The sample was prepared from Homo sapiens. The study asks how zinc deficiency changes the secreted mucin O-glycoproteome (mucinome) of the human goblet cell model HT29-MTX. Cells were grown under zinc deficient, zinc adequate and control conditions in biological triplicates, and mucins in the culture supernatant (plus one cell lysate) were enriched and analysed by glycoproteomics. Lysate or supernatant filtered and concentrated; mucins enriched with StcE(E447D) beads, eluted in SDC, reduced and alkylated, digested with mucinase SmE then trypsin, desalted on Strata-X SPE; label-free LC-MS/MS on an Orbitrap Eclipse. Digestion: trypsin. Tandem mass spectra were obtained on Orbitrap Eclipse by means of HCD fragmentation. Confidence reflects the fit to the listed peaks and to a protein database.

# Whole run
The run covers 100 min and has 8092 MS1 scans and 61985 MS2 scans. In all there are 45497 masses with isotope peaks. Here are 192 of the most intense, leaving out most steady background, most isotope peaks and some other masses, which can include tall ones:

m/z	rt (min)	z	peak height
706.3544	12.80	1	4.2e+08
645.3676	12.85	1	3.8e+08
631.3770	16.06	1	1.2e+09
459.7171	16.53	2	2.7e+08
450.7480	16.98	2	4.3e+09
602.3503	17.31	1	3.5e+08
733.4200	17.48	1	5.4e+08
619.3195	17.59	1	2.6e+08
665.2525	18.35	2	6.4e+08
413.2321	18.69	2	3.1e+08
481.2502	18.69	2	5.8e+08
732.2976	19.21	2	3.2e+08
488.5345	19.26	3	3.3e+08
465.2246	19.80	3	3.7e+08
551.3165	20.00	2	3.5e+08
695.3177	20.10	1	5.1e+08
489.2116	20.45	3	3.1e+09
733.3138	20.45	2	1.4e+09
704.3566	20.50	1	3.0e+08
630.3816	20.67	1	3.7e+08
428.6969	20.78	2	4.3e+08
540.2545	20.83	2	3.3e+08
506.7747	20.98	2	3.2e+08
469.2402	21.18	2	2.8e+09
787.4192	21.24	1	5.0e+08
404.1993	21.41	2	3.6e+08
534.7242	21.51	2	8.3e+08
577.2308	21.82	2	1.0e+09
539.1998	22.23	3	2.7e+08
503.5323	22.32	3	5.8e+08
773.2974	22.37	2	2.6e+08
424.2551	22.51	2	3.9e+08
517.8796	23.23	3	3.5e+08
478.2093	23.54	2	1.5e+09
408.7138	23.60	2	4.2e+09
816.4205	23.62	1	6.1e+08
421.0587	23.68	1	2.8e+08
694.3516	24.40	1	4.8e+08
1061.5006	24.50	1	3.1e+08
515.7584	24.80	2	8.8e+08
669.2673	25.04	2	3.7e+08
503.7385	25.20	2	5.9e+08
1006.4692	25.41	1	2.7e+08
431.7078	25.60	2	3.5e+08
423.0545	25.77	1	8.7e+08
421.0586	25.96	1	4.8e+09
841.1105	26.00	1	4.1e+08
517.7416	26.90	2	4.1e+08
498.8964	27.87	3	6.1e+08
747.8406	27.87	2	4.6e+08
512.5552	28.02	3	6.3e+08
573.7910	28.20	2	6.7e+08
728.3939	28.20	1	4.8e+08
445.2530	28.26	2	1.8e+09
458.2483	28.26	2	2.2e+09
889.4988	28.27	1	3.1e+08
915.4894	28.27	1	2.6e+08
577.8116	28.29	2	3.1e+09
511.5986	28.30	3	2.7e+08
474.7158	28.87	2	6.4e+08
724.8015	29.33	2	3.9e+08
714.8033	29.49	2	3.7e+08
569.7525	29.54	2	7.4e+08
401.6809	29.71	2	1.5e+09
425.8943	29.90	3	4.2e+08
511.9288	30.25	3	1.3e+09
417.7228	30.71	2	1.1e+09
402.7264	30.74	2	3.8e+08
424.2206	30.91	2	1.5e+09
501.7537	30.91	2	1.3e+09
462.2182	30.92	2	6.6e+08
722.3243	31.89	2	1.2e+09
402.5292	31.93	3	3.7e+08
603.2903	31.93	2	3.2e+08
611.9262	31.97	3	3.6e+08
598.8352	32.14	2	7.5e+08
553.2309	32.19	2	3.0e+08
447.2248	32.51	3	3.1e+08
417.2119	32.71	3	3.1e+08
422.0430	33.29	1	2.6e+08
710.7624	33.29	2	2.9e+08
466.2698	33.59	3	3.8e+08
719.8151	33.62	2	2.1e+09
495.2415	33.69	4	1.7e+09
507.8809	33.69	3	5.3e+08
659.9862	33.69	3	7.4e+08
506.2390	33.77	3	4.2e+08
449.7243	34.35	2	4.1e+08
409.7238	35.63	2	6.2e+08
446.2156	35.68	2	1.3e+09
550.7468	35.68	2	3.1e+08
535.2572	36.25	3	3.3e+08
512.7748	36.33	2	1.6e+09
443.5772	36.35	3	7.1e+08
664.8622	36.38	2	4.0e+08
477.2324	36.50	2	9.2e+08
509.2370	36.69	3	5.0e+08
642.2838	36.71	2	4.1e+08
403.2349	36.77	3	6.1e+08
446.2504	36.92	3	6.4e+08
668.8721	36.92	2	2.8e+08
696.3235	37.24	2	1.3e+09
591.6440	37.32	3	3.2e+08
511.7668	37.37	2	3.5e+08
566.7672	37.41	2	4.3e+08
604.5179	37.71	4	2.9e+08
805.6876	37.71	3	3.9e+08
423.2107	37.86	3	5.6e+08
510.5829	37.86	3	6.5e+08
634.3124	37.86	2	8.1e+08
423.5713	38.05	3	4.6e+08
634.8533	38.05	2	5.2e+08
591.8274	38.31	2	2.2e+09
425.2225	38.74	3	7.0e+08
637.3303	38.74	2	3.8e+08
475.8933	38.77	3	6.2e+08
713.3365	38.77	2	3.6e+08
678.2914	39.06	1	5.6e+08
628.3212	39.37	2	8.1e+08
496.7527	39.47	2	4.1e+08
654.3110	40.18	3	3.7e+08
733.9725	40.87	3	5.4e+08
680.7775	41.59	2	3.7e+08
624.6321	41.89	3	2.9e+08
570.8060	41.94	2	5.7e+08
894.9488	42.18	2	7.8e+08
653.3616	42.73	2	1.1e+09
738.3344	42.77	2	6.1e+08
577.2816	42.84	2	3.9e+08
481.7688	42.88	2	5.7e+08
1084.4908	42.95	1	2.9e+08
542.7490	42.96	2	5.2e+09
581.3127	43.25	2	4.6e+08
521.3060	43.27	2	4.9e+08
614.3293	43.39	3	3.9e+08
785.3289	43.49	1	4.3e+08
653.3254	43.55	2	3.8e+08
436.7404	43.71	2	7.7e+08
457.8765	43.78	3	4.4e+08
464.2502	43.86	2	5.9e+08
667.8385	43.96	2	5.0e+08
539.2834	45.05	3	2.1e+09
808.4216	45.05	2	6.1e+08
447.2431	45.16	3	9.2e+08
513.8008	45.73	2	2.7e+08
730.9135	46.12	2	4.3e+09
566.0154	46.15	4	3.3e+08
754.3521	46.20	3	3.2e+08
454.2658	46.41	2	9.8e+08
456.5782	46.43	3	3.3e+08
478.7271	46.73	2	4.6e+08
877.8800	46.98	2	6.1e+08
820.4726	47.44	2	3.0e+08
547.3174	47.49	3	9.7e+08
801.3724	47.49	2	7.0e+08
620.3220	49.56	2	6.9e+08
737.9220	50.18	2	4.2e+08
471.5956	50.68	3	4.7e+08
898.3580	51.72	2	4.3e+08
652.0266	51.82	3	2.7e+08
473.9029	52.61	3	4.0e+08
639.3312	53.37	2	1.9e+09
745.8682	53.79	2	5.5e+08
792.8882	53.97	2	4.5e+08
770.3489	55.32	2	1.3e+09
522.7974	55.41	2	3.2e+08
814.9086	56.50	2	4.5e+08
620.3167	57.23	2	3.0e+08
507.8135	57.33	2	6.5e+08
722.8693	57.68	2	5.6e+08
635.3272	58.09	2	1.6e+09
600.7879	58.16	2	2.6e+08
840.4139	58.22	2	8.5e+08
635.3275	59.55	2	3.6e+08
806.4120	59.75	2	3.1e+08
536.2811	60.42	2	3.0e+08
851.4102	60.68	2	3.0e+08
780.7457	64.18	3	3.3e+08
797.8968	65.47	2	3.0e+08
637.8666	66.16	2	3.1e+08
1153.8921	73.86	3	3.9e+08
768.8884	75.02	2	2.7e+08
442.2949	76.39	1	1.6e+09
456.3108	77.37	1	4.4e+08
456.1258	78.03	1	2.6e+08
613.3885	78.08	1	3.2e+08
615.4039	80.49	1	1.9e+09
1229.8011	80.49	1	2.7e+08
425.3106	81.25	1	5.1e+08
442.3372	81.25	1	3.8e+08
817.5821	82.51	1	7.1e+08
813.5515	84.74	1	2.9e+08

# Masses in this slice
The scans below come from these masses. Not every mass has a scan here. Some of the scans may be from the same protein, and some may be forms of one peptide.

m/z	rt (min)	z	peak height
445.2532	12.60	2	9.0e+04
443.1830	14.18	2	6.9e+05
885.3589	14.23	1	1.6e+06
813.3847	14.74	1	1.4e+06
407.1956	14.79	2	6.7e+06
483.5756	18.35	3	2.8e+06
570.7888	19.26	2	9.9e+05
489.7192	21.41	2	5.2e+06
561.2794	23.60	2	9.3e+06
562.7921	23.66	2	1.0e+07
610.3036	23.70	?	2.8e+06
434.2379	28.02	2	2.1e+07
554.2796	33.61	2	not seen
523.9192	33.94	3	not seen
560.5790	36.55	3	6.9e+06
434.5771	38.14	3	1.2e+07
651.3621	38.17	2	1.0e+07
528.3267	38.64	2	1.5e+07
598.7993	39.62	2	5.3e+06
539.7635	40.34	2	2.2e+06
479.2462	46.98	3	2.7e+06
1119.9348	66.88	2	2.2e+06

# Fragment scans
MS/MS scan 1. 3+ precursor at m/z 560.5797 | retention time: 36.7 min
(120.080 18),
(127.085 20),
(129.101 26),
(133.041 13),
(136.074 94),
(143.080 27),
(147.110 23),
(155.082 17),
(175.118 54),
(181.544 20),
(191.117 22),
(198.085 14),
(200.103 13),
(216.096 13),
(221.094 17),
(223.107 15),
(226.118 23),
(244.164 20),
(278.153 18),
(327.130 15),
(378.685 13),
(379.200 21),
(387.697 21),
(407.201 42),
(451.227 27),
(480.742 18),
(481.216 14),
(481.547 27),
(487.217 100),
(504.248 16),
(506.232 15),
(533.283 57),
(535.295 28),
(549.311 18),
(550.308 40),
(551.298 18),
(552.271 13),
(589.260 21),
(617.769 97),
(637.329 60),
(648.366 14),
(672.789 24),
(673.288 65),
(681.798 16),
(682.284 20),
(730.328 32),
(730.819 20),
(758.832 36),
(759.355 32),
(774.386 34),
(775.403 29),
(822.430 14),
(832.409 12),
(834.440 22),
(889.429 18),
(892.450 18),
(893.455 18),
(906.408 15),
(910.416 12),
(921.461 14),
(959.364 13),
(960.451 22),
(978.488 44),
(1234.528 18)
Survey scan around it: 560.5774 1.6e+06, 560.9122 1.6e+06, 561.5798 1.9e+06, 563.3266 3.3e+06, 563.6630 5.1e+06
Assigned peaks:
y1 +R	175.118
y3 +FE	451.227
y3 2+	226.118
y4 +V	550.308
y5 +S	637.329
y6 +H	774.386
y6 2+	387.697
y7 +D	889.429
y8 +A	960.451
y10 2+ +GC[+57.0215]	589.260
y11 +G	1234.528
y11 2+	617.769
y12 2+ +Q	681.798
y13 2+ +P	730.328
y13 3+	487.217
y14 2+ +G	758.832
b2 +YG	221.094
y12-H2O 2+	672.789
y12-NH3 2+	673.288
int. GP-CO	127.085
int. GP	155.082
Imm-F	120.080
Imm-C(cam)	133.041
Imm-Y	136.074
Assignment: YGPQGGC[+57.0215]ADHSVFER
Chance of being right: 99%

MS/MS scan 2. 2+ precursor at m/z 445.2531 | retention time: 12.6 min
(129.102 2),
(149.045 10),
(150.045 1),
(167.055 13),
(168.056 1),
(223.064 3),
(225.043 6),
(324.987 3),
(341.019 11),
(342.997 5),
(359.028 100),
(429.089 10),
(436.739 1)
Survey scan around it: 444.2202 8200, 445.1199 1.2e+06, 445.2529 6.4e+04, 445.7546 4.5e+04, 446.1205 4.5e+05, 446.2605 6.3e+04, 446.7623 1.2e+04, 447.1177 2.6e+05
Assigned peaks:
y1-H2O	129.102
p-NH3 2+	436.739
Assignment: KEELDKK
Chance of being right: 60%
Lower-ranked matches: something else (confidence 40%)

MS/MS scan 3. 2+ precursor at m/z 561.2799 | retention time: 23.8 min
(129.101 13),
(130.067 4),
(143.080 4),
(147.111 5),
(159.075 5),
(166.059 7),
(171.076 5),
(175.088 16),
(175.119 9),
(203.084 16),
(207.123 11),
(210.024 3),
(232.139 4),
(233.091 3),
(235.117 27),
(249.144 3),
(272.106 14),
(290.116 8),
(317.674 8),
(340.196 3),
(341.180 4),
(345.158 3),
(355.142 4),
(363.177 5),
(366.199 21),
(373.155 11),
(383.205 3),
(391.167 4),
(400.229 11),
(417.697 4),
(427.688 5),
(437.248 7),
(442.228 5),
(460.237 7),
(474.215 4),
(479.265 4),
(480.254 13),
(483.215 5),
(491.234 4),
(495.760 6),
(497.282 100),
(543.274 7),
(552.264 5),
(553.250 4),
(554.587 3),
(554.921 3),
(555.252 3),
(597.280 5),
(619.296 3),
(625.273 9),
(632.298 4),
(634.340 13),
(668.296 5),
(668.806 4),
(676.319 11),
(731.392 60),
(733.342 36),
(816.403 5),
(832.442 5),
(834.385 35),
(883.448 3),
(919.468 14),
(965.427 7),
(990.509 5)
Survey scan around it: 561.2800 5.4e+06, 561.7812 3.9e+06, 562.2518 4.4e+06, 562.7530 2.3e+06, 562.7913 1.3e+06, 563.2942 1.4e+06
Assigned peaks:
y1 +R	175.119
y4 +PGA	400.229
y5 +P	497.282
y5 2+	249.144
y6 +H	634.340
y6 2+	317.674
y7 +P	731.392
y7 2+	366.199
y8 +T	832.442
y9 +S	919.468
y9 2+	460.237
y10 +A	990.509
y10 2+	495.760
b2 +MA	203.084
b3 +S	290.116
b4 +T	391.167
b6 +PH	625.273
b10 2+	474.215
y4-NH3	383.205
y5-NH3	480.254
b3-H2O	272.106
b4-H2O	373.155
a2	175.088
a6	597.280
int. AS	159.075
int. PH-CO	207.123
int. PH	235.117
Assignment: MASTPHPPGAR
Chance of being right: 99%

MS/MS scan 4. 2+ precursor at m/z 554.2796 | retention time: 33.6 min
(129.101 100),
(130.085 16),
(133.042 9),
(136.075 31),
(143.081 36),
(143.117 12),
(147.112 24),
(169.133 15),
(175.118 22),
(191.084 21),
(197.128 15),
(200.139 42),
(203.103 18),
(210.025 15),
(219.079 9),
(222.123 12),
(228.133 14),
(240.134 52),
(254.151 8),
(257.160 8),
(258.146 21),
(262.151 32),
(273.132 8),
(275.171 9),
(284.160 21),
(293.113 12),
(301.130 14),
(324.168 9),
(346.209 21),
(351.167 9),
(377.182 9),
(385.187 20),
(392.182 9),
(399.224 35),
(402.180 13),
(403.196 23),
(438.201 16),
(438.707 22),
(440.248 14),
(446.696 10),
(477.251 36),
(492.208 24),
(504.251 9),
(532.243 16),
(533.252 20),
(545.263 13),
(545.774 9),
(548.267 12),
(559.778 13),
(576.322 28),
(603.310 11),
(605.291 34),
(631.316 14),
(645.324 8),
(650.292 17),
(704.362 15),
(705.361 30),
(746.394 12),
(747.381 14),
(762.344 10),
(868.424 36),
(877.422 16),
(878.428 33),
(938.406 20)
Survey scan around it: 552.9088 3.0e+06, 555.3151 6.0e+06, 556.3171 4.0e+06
Assigned peaks:
y1 +K	147.112
y2 +Q	275.171
y3 +A	346.209
y4 +M	477.251
y5 +V	576.322
y6 +E	705.361
y7 +Y	868.424
b2 +[-17.0265]-QK	240.134
b3 +Y	403.196
b4 +E	532.243
b5 +V	631.316
b6 +M	762.344
y1-H2O	129.101
y1-NH3	130.085
y2-H2O	257.160
y2-NH3	258.146
b2-H2O	222.123
b3-H2O	385.187
a5	603.310
p-H2O 2+	545.263
p-NH3 2+	545.774
int. YEV	392.182
Imm-Y	136.075
Assignment: [-17.0265]-QKYEVMAQK
Chance of being right: 99%

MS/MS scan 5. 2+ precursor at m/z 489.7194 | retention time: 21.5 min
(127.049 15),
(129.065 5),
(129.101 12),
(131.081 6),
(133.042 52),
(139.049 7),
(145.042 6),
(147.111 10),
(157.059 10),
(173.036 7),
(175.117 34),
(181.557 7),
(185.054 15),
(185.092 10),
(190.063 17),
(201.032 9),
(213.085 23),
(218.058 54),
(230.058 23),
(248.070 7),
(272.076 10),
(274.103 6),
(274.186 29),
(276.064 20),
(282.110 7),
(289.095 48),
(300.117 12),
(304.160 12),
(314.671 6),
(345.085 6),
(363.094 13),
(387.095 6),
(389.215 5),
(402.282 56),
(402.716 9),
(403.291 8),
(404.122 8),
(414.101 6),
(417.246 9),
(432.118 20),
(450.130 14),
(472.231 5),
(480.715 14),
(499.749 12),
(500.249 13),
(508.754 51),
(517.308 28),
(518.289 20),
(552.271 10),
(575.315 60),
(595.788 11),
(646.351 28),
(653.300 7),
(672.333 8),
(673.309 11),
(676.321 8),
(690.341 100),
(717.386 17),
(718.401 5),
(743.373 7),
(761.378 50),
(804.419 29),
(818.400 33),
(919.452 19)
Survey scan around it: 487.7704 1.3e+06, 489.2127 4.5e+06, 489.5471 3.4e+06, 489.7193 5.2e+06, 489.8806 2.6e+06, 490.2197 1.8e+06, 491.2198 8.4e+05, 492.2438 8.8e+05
Assigned peaks:
y1 +K	147.111
y5	518.289
y6 +G	575.315
y7 +D	690.341
b2 +AG	129.065
b3 +C[+57.0215]	289.095
b4 +D	404.122
y1-H2O	129.101
y7-H2O	672.333
y7-NH3	673.309
p-H2O 2+	480.715
Imm-C(cam)	133.042
Assignment: AGC[+57.0215]DGNLGSK
Chance of being right: 98%
Further peaks fit a co-eluting peptide: C[+57.0215]DSSPDSAEDVRK (3+, m/z 489.21): b2 276.064, b3 363.094, y3 402.282, b4 450.130, y4 517.308, y5 646.351, y6 717.386, y7 804.419

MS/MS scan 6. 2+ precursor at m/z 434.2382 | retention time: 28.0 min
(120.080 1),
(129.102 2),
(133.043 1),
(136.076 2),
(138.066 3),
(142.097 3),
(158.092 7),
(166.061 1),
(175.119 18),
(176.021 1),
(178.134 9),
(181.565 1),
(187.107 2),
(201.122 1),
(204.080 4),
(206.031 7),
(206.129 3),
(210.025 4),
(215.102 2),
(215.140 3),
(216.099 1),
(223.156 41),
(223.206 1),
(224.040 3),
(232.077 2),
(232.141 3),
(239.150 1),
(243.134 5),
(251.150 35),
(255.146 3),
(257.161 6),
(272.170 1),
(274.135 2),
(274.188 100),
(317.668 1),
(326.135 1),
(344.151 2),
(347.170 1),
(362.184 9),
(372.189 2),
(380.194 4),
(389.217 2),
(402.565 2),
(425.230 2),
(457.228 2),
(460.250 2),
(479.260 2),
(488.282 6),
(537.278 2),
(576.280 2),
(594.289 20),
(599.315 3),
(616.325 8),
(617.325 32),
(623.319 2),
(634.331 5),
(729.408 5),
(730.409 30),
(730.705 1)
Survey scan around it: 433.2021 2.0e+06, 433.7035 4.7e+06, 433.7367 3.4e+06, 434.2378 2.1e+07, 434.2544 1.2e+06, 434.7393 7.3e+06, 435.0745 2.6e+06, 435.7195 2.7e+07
Assigned peaks:
y1 +R	175.119
y2 +V	274.188
y3 +D	389.217
y4 +V	488.282
y5 +E	617.325
y6 +L	730.409
b2 +HL	251.150
b3 +E	380.194
b4 +V	479.260
b5 +D	594.289
y1-NH3	158.092
y2-NH3	257.161
y3-NH3	372.189
y5-H2O	599.315
b3-H2O	362.184
b5-H2O	576.280
a2	223.156
p-H2O 2+	425.230
int. VD-CO	187.107
int. VD	215.102
int. LE-CO	215.140
int. LE	243.134
int. LEVD	457.228
Assignment: HLEVDVR
Chance of being right: 70%
Lower-ranked matches: something else (confidence 30%)

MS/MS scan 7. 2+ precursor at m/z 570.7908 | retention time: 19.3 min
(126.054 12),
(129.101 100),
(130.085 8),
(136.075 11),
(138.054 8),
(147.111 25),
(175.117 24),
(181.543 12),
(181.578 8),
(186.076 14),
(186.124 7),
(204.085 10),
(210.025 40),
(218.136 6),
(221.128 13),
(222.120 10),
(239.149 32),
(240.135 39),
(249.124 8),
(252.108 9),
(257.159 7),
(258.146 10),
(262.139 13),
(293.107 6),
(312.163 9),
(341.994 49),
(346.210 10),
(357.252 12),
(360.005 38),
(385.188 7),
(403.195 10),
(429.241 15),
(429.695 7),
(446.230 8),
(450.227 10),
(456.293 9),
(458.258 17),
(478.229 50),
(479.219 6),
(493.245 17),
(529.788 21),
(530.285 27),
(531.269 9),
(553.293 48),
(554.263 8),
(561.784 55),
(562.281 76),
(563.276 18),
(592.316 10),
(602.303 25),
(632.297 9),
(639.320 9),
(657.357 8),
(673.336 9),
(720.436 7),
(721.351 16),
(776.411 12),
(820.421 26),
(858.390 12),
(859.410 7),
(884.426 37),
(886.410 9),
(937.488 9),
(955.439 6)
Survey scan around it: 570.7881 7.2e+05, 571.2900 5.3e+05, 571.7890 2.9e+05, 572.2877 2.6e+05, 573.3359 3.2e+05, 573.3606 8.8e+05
Assigned peaks:
y1 +K	147.111
y3 +AQ	346.210
y4 +M[+15.9949]	493.245
y5 +V	592.316
y6 +E	721.351
y7 +Y	884.426
b2 +QK	257.159
y1-H2O	129.101
y1-NH3	130.085
y2-NH3	258.146
y6-CH4SO	657.357
y7-CH4SO	820.421
b2-H2O	239.149
b2-NH3	240.135
b3-NH3	403.195
p-H2O 2+	561.784
p-NH3 2+	562.281
Imm-Y	136.075
Assignment: QKYEVM[+15.9949]AQK
Chance of being right: 99%

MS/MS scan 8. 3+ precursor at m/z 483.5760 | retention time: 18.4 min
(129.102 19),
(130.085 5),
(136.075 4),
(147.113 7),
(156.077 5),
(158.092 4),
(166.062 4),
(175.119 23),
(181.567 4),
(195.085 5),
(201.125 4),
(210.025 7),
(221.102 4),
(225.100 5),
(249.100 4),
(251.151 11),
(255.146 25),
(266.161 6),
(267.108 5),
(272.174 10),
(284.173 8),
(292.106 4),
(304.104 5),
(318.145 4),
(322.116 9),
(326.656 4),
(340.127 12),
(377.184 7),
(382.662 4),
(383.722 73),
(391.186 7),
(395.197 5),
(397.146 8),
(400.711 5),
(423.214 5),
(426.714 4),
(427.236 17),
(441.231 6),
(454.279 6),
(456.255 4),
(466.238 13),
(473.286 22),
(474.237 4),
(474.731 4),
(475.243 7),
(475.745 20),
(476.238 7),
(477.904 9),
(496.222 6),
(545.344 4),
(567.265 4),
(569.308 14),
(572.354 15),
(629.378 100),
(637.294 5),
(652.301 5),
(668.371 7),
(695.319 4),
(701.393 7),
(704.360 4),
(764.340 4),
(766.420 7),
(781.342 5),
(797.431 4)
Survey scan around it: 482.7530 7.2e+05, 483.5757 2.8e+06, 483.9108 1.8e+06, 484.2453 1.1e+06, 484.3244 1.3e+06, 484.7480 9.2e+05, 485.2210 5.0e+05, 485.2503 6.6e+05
Assigned peaks:
y1 +K	147.113
y2 +H	284.173
y4 +GL	454.279
y5 +D	569.308
y6 +V	668.371
b3 +KEH	395.197
b5 +QE	652.301
b5 2+	326.656
b6 +E	781.342
y1-H2O	129.102
y1-NH3	130.085
y2-H2O	266.161
b5-NH3 2+	318.145
b6-NH3 2+	382.662
p-NH3 3+	477.904
Assignment: KEHQEEVDGLHK
Chance of being right: 90%

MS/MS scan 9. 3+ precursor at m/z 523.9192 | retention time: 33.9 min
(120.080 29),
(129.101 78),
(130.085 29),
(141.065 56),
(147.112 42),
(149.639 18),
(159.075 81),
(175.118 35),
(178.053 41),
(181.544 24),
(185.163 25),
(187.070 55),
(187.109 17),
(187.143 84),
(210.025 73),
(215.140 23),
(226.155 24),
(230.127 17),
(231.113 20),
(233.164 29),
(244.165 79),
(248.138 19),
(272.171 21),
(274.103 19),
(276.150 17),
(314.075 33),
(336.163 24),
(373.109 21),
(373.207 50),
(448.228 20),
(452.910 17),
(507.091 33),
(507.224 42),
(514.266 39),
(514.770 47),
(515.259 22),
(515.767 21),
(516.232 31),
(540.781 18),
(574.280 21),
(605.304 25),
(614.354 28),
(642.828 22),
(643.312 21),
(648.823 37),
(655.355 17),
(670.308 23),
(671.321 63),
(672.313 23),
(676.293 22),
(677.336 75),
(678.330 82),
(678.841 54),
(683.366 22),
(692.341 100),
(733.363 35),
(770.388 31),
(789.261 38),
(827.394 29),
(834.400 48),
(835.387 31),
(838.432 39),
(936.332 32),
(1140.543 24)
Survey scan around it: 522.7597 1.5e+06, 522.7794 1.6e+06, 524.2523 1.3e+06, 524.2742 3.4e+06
Assigned peaks:
y1 +K	147.112
y2 +P	244.165
y3 +E	373.207
y3 2+	187.109
y6 +GLA	614.354
y8 +SH	838.432
y10 2+ +EL	540.781
y11 2+ +E	605.304
y12 2+ +S	648.823
y13 2+ +S	692.341
b2 +GE	187.070
b3 +S	274.103
y1-H2O	129.101
y1-NH3	130.085
y2-H2O	226.155
a2	159.075
Assignment: GESSEELSHGLAEPK
Chance of being right: 99%

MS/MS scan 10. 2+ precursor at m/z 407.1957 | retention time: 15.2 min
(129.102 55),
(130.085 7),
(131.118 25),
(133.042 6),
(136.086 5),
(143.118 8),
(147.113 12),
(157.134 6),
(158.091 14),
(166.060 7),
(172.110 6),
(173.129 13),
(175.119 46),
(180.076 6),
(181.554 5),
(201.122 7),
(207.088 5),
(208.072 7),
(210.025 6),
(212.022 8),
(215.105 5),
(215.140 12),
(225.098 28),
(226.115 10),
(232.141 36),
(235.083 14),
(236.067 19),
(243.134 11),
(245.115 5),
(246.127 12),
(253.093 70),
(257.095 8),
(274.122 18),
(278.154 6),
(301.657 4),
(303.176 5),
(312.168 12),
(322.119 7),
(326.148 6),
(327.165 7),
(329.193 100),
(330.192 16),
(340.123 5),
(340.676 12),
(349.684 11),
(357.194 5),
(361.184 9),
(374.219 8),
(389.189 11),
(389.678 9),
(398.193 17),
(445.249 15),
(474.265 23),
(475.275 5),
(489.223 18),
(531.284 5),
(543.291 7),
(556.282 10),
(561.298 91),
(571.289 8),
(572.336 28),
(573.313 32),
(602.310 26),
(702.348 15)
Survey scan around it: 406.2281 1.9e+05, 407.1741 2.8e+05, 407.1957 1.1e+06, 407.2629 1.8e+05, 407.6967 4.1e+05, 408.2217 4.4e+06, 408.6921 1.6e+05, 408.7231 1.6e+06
Assigned peaks:
y1 +R	175.119
y2 +G	232.141
y3 +E	361.184
y4 +L	474.265
y5 +S	561.298
y6 2+ +H	349.684
b2 +DH	253.093
b3 +S	340.123
y1-NH3	158.091
y5-H2O	543.291
y6-H2O 2+	340.676
b2-H2O	235.083
b3-H2O	322.119
a2	225.098
p-H2O 2+	398.193
Assignment: DHSLEGR
Chance of being right: 99%

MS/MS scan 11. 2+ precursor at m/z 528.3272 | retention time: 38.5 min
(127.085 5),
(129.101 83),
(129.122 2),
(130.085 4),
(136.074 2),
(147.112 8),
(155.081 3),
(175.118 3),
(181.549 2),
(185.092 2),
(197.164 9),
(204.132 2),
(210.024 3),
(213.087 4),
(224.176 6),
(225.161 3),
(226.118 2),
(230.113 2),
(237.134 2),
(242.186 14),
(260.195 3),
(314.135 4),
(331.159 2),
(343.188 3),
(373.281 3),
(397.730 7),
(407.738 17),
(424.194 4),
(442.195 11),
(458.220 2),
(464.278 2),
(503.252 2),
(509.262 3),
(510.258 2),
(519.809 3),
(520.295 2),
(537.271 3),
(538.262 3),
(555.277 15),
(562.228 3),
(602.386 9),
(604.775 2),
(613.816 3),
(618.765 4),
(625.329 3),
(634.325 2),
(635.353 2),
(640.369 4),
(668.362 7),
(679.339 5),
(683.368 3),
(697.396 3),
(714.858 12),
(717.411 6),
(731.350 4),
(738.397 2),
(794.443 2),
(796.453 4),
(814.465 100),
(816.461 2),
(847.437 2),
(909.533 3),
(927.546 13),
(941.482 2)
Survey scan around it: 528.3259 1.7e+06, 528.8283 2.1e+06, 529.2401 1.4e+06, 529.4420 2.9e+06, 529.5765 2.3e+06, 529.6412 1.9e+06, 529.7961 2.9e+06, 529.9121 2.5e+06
Assigned peaks:
y1 +K	147.112
y2 +L	260.195
y3 +L	373.281
y5 +TQ	602.386
y6 +D	717.411
y7 +P	814.465
y7 2+	407.738
y8 +L	927.546
y8 2+	464.278
b2 +KL	242.186
b6	683.368
b7 +L	796.453
b8 +L	909.533
y1-H2O	129.101
y1-NH3	130.085
b2-H2O	224.176
b2-NH3	225.161
p-NH3 2+	519.809
int. PD-CO	185.092
int. PD	213.087
int. TQ	230.113
int. PDT	314.135
int. PDTQ	442.195
int. DTQL	458.220
int. PDTQL	555.277
int. PDTQLL	668.362
Assignment: KLPDTQLLK
Chance of being right: 99%

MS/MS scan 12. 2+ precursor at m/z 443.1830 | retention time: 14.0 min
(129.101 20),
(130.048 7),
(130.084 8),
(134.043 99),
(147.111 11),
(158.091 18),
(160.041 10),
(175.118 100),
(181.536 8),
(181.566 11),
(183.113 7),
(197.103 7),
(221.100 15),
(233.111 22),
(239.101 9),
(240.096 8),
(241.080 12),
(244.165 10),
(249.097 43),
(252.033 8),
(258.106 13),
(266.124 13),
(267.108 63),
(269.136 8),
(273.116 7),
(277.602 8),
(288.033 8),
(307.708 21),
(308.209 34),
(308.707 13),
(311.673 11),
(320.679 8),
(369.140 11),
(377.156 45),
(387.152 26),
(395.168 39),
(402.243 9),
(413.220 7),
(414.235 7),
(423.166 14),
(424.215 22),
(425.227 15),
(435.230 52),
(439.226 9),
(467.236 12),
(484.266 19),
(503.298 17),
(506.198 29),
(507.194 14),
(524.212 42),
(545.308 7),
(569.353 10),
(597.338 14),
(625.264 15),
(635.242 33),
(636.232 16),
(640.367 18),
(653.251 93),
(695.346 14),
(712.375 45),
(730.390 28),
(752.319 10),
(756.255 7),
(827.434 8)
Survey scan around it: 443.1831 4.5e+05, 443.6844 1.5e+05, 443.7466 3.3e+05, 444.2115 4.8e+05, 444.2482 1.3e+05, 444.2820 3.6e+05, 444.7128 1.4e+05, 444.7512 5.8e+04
Assigned peaks:
y1 +D	134.043
y2 +V	233.111
b2 +EH	267.108
b3 +Q	395.168
b4 +E	524.212
b5 +E	653.251
b6 +V	752.319
b2-H2O	249.097
b3-H2O	377.156
b4-H2O	506.198
b5-H2O	635.242
b5-NH3	636.232
int. QEE-H2O	369.140
int. QEE	387.152
Assignment: EHQEEVD
Chance of being right: 95%

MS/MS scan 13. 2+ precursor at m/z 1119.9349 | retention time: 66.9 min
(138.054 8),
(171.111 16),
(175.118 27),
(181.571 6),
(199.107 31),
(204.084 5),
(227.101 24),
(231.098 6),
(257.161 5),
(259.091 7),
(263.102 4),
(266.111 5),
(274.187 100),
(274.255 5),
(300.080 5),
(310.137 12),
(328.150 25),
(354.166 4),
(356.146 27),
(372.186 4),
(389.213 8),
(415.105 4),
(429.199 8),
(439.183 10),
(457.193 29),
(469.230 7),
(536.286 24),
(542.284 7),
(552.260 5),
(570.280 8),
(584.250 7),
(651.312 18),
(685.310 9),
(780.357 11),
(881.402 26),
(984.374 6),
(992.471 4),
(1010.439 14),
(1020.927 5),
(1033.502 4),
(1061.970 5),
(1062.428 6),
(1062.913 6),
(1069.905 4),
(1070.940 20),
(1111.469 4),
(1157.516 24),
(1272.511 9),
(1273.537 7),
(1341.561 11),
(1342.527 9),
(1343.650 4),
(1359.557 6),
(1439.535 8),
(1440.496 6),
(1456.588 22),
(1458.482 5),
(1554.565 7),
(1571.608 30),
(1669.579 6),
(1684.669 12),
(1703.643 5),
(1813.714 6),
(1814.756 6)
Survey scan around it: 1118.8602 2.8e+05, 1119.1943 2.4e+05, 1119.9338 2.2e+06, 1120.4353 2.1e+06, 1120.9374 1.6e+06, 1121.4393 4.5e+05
Assigned peaks: none made
Assignment: not identified

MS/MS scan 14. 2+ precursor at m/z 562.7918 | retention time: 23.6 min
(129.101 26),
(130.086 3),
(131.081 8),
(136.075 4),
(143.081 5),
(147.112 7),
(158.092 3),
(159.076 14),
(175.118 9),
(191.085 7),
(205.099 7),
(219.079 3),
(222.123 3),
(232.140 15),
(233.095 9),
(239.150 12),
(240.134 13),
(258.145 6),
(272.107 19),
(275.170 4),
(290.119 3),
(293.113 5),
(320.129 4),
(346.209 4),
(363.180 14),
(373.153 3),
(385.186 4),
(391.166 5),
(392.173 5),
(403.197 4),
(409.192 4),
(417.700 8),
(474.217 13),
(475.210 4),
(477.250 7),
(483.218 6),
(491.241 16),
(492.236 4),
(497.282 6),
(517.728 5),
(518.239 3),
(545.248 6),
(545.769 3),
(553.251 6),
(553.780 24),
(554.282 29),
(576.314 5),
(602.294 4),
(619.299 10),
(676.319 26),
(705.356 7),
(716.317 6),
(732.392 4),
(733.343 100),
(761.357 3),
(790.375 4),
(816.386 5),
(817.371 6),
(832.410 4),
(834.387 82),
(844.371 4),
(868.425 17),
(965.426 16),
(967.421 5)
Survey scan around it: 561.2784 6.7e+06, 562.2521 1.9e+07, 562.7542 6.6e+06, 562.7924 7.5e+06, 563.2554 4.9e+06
Against scan 7, this peptide measures about 16.00 Da lighter. Shared peaks include scan 7's y1 and y3. Moved by the same mass: scan 7's y4 to 477.250, y5 to 576.314, y6 to 705.356, y7 to 868.425.
Assigned peaks:
y1 +K	147.112
y2 +Q	275.170
y3 +A	346.209
y4 +M	477.250
y5 +V	576.314
y6 +E	705.356
y7 +Y	868.425
y1-H2O	129.101
y1-NH3	130.086
y2-NH3	258.145
b2-H2O	239.150
b2-NH3	240.134
b3-NH3	403.197
b6-H2O	761.357
b7-H2O	832.410
p-H2O 2+	553.780
p-NH3 2+	554.282
Imm-Y	136.075
Assignment: QKYEVMAQK
Chance of being right: 99%

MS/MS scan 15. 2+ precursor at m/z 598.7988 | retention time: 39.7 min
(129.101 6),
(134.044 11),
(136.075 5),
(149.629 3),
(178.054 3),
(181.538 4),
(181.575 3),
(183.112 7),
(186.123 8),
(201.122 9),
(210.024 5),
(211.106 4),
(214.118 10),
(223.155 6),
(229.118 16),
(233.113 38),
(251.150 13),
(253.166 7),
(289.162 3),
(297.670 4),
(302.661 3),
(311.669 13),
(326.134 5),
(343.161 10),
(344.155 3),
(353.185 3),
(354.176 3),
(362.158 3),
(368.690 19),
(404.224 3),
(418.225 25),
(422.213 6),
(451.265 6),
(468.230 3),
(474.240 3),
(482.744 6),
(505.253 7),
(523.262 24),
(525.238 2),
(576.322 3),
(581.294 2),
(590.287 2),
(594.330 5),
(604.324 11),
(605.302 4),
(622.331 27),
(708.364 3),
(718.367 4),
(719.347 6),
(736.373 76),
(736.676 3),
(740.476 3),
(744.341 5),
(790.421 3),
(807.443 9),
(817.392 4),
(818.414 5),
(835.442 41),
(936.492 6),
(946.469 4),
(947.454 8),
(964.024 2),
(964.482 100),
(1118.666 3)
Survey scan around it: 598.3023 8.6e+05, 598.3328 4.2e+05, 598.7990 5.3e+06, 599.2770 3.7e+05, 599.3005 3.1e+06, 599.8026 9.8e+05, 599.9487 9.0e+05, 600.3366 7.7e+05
Assigned peaks:
y1 +D	134.044
y2 +V	233.113
y3 +E	362.158
b2 +HL	251.150
b4 +GN	422.213
b5 +T	523.262
b6 +V	622.331
b6 2+	311.669
b7 +N	736.373
b7 2+	368.690
b8 +V	835.442
b8 2+	418.225
b9 +E	964.482
b9 2+	482.744
b5-H2O	505.253
b6-H2O	604.324
b6-NH3	605.302
b6-H2O 2+	302.661
b7-H2O	718.367
b7-NH3	719.347
b8-NH3	818.414
b9-H2O	946.469
b9-NH3	947.454
a2	223.155
a8	807.443
a9	936.492
p-NH3 2+	590.287
int. TV-H2O	183.112
int. VN-CO	186.123
int. TV	201.122
int. VE-H2O	211.106
int. VN	214.118
int. VE	229.118
int. NVE	343.161
Assignment: HLGNTVNVEVD
Chance of being right: 99%

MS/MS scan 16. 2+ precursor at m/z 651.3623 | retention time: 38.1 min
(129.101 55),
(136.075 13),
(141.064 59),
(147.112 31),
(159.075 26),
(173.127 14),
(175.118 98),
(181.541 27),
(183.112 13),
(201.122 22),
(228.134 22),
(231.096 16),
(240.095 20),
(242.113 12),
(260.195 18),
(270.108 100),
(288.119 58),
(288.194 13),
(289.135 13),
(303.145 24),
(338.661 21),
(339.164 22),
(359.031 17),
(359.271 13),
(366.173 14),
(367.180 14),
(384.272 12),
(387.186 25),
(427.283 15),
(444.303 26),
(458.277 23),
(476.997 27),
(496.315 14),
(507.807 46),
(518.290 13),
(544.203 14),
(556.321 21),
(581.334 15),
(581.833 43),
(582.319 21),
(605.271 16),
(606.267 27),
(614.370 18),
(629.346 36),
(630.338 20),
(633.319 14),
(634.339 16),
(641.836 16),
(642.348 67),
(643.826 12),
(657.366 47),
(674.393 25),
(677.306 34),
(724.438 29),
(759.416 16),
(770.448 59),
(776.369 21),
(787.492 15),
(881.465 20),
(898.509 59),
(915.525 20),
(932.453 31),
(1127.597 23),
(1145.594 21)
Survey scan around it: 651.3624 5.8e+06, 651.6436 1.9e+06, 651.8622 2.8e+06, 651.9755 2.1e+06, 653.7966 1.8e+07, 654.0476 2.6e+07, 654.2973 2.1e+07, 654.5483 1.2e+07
Assigned peaks:
y1 +R	175.118
y3 +LR	444.303
y5 +TE	674.393
y6 +L	787.492
y7 +Q	915.525
y7 2+	458.277
y8 2+ +V	507.807
b2 +GT	159.075
b3 +E	288.119
b4 +V	387.186
b10	1127.597
y3-NH3	427.283
y4-NH3	556.321
y5-NH3	657.366
y6-NH3	770.448
y7-NH3	898.509
b2-H2O	141.064
b3-H2O	270.108
p-H2O 2+	642.348
int. VQ	228.134
int. TE	231.096
Assignment: GTEVQLTELRR
Chance of being right: 99%

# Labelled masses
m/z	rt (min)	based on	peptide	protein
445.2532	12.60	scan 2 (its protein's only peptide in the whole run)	KEELDKK (uncertain)	CAPN8, if the peptide is right (rests on one peptide)
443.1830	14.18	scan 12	EHQEEVD	KRT20 (or a close relative)
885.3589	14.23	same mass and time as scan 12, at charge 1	EHQEEVD	KRT20 (or a close relative)
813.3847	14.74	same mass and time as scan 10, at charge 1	DHSLEGR	QPCT
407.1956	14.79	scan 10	DHSLEGR	QPCT
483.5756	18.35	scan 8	KEHQEEVDGLHK	KRT20 (or a close relative)
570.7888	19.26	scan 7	QKYEVM[+15.9949]AQK	KRT20 (or a close relative)
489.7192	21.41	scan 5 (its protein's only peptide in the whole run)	AGC[+57.0215]DGNLGSK	ADAMTS15 (rests on one peptide)
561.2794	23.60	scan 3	MASTPHPPGAR	QPCT
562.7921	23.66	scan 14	QKYEVMAQK	KRT20 (or a close relative)
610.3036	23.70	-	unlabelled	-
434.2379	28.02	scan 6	HLEVDVR (uncertain)	-
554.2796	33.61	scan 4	[-17.0265]-QKYEVMAQK	KRT20 (or a close relative)
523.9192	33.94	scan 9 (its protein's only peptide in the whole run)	GESSEELSHGLAEPK	CLRN3 (rests on one peptide)
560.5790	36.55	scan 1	YGPQGGC[+57.0215]ADHSVFER	ADAM10
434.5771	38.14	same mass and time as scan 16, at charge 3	GTEVQLTELRR	KRT20 (or a close relative)
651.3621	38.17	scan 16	GTEVQLTELRR	KRT20 (or a close relative)
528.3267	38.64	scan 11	KLPDTQLLK	PCDHGA10
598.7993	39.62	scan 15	HLGNTVNVEVD	KRT20 (or a close relative)
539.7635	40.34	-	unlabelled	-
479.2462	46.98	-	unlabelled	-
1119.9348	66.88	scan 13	unlabelled	-

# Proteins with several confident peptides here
- Scans 3 and 10: 2 peptides of Glutaminyl-peptide cyclotransferase (QPCT, Q16769). These scans cover residues 223-233 and 286-292 of its 361 residues.
- Scans 4, 7, 8, 12, 14, 15 and 16: 5 peptides of Keratin, type I cytoskeletal 20 (KRT20, P35900). These scans cover residues 206-228, 244-252 and 281-291 of its 424 residues.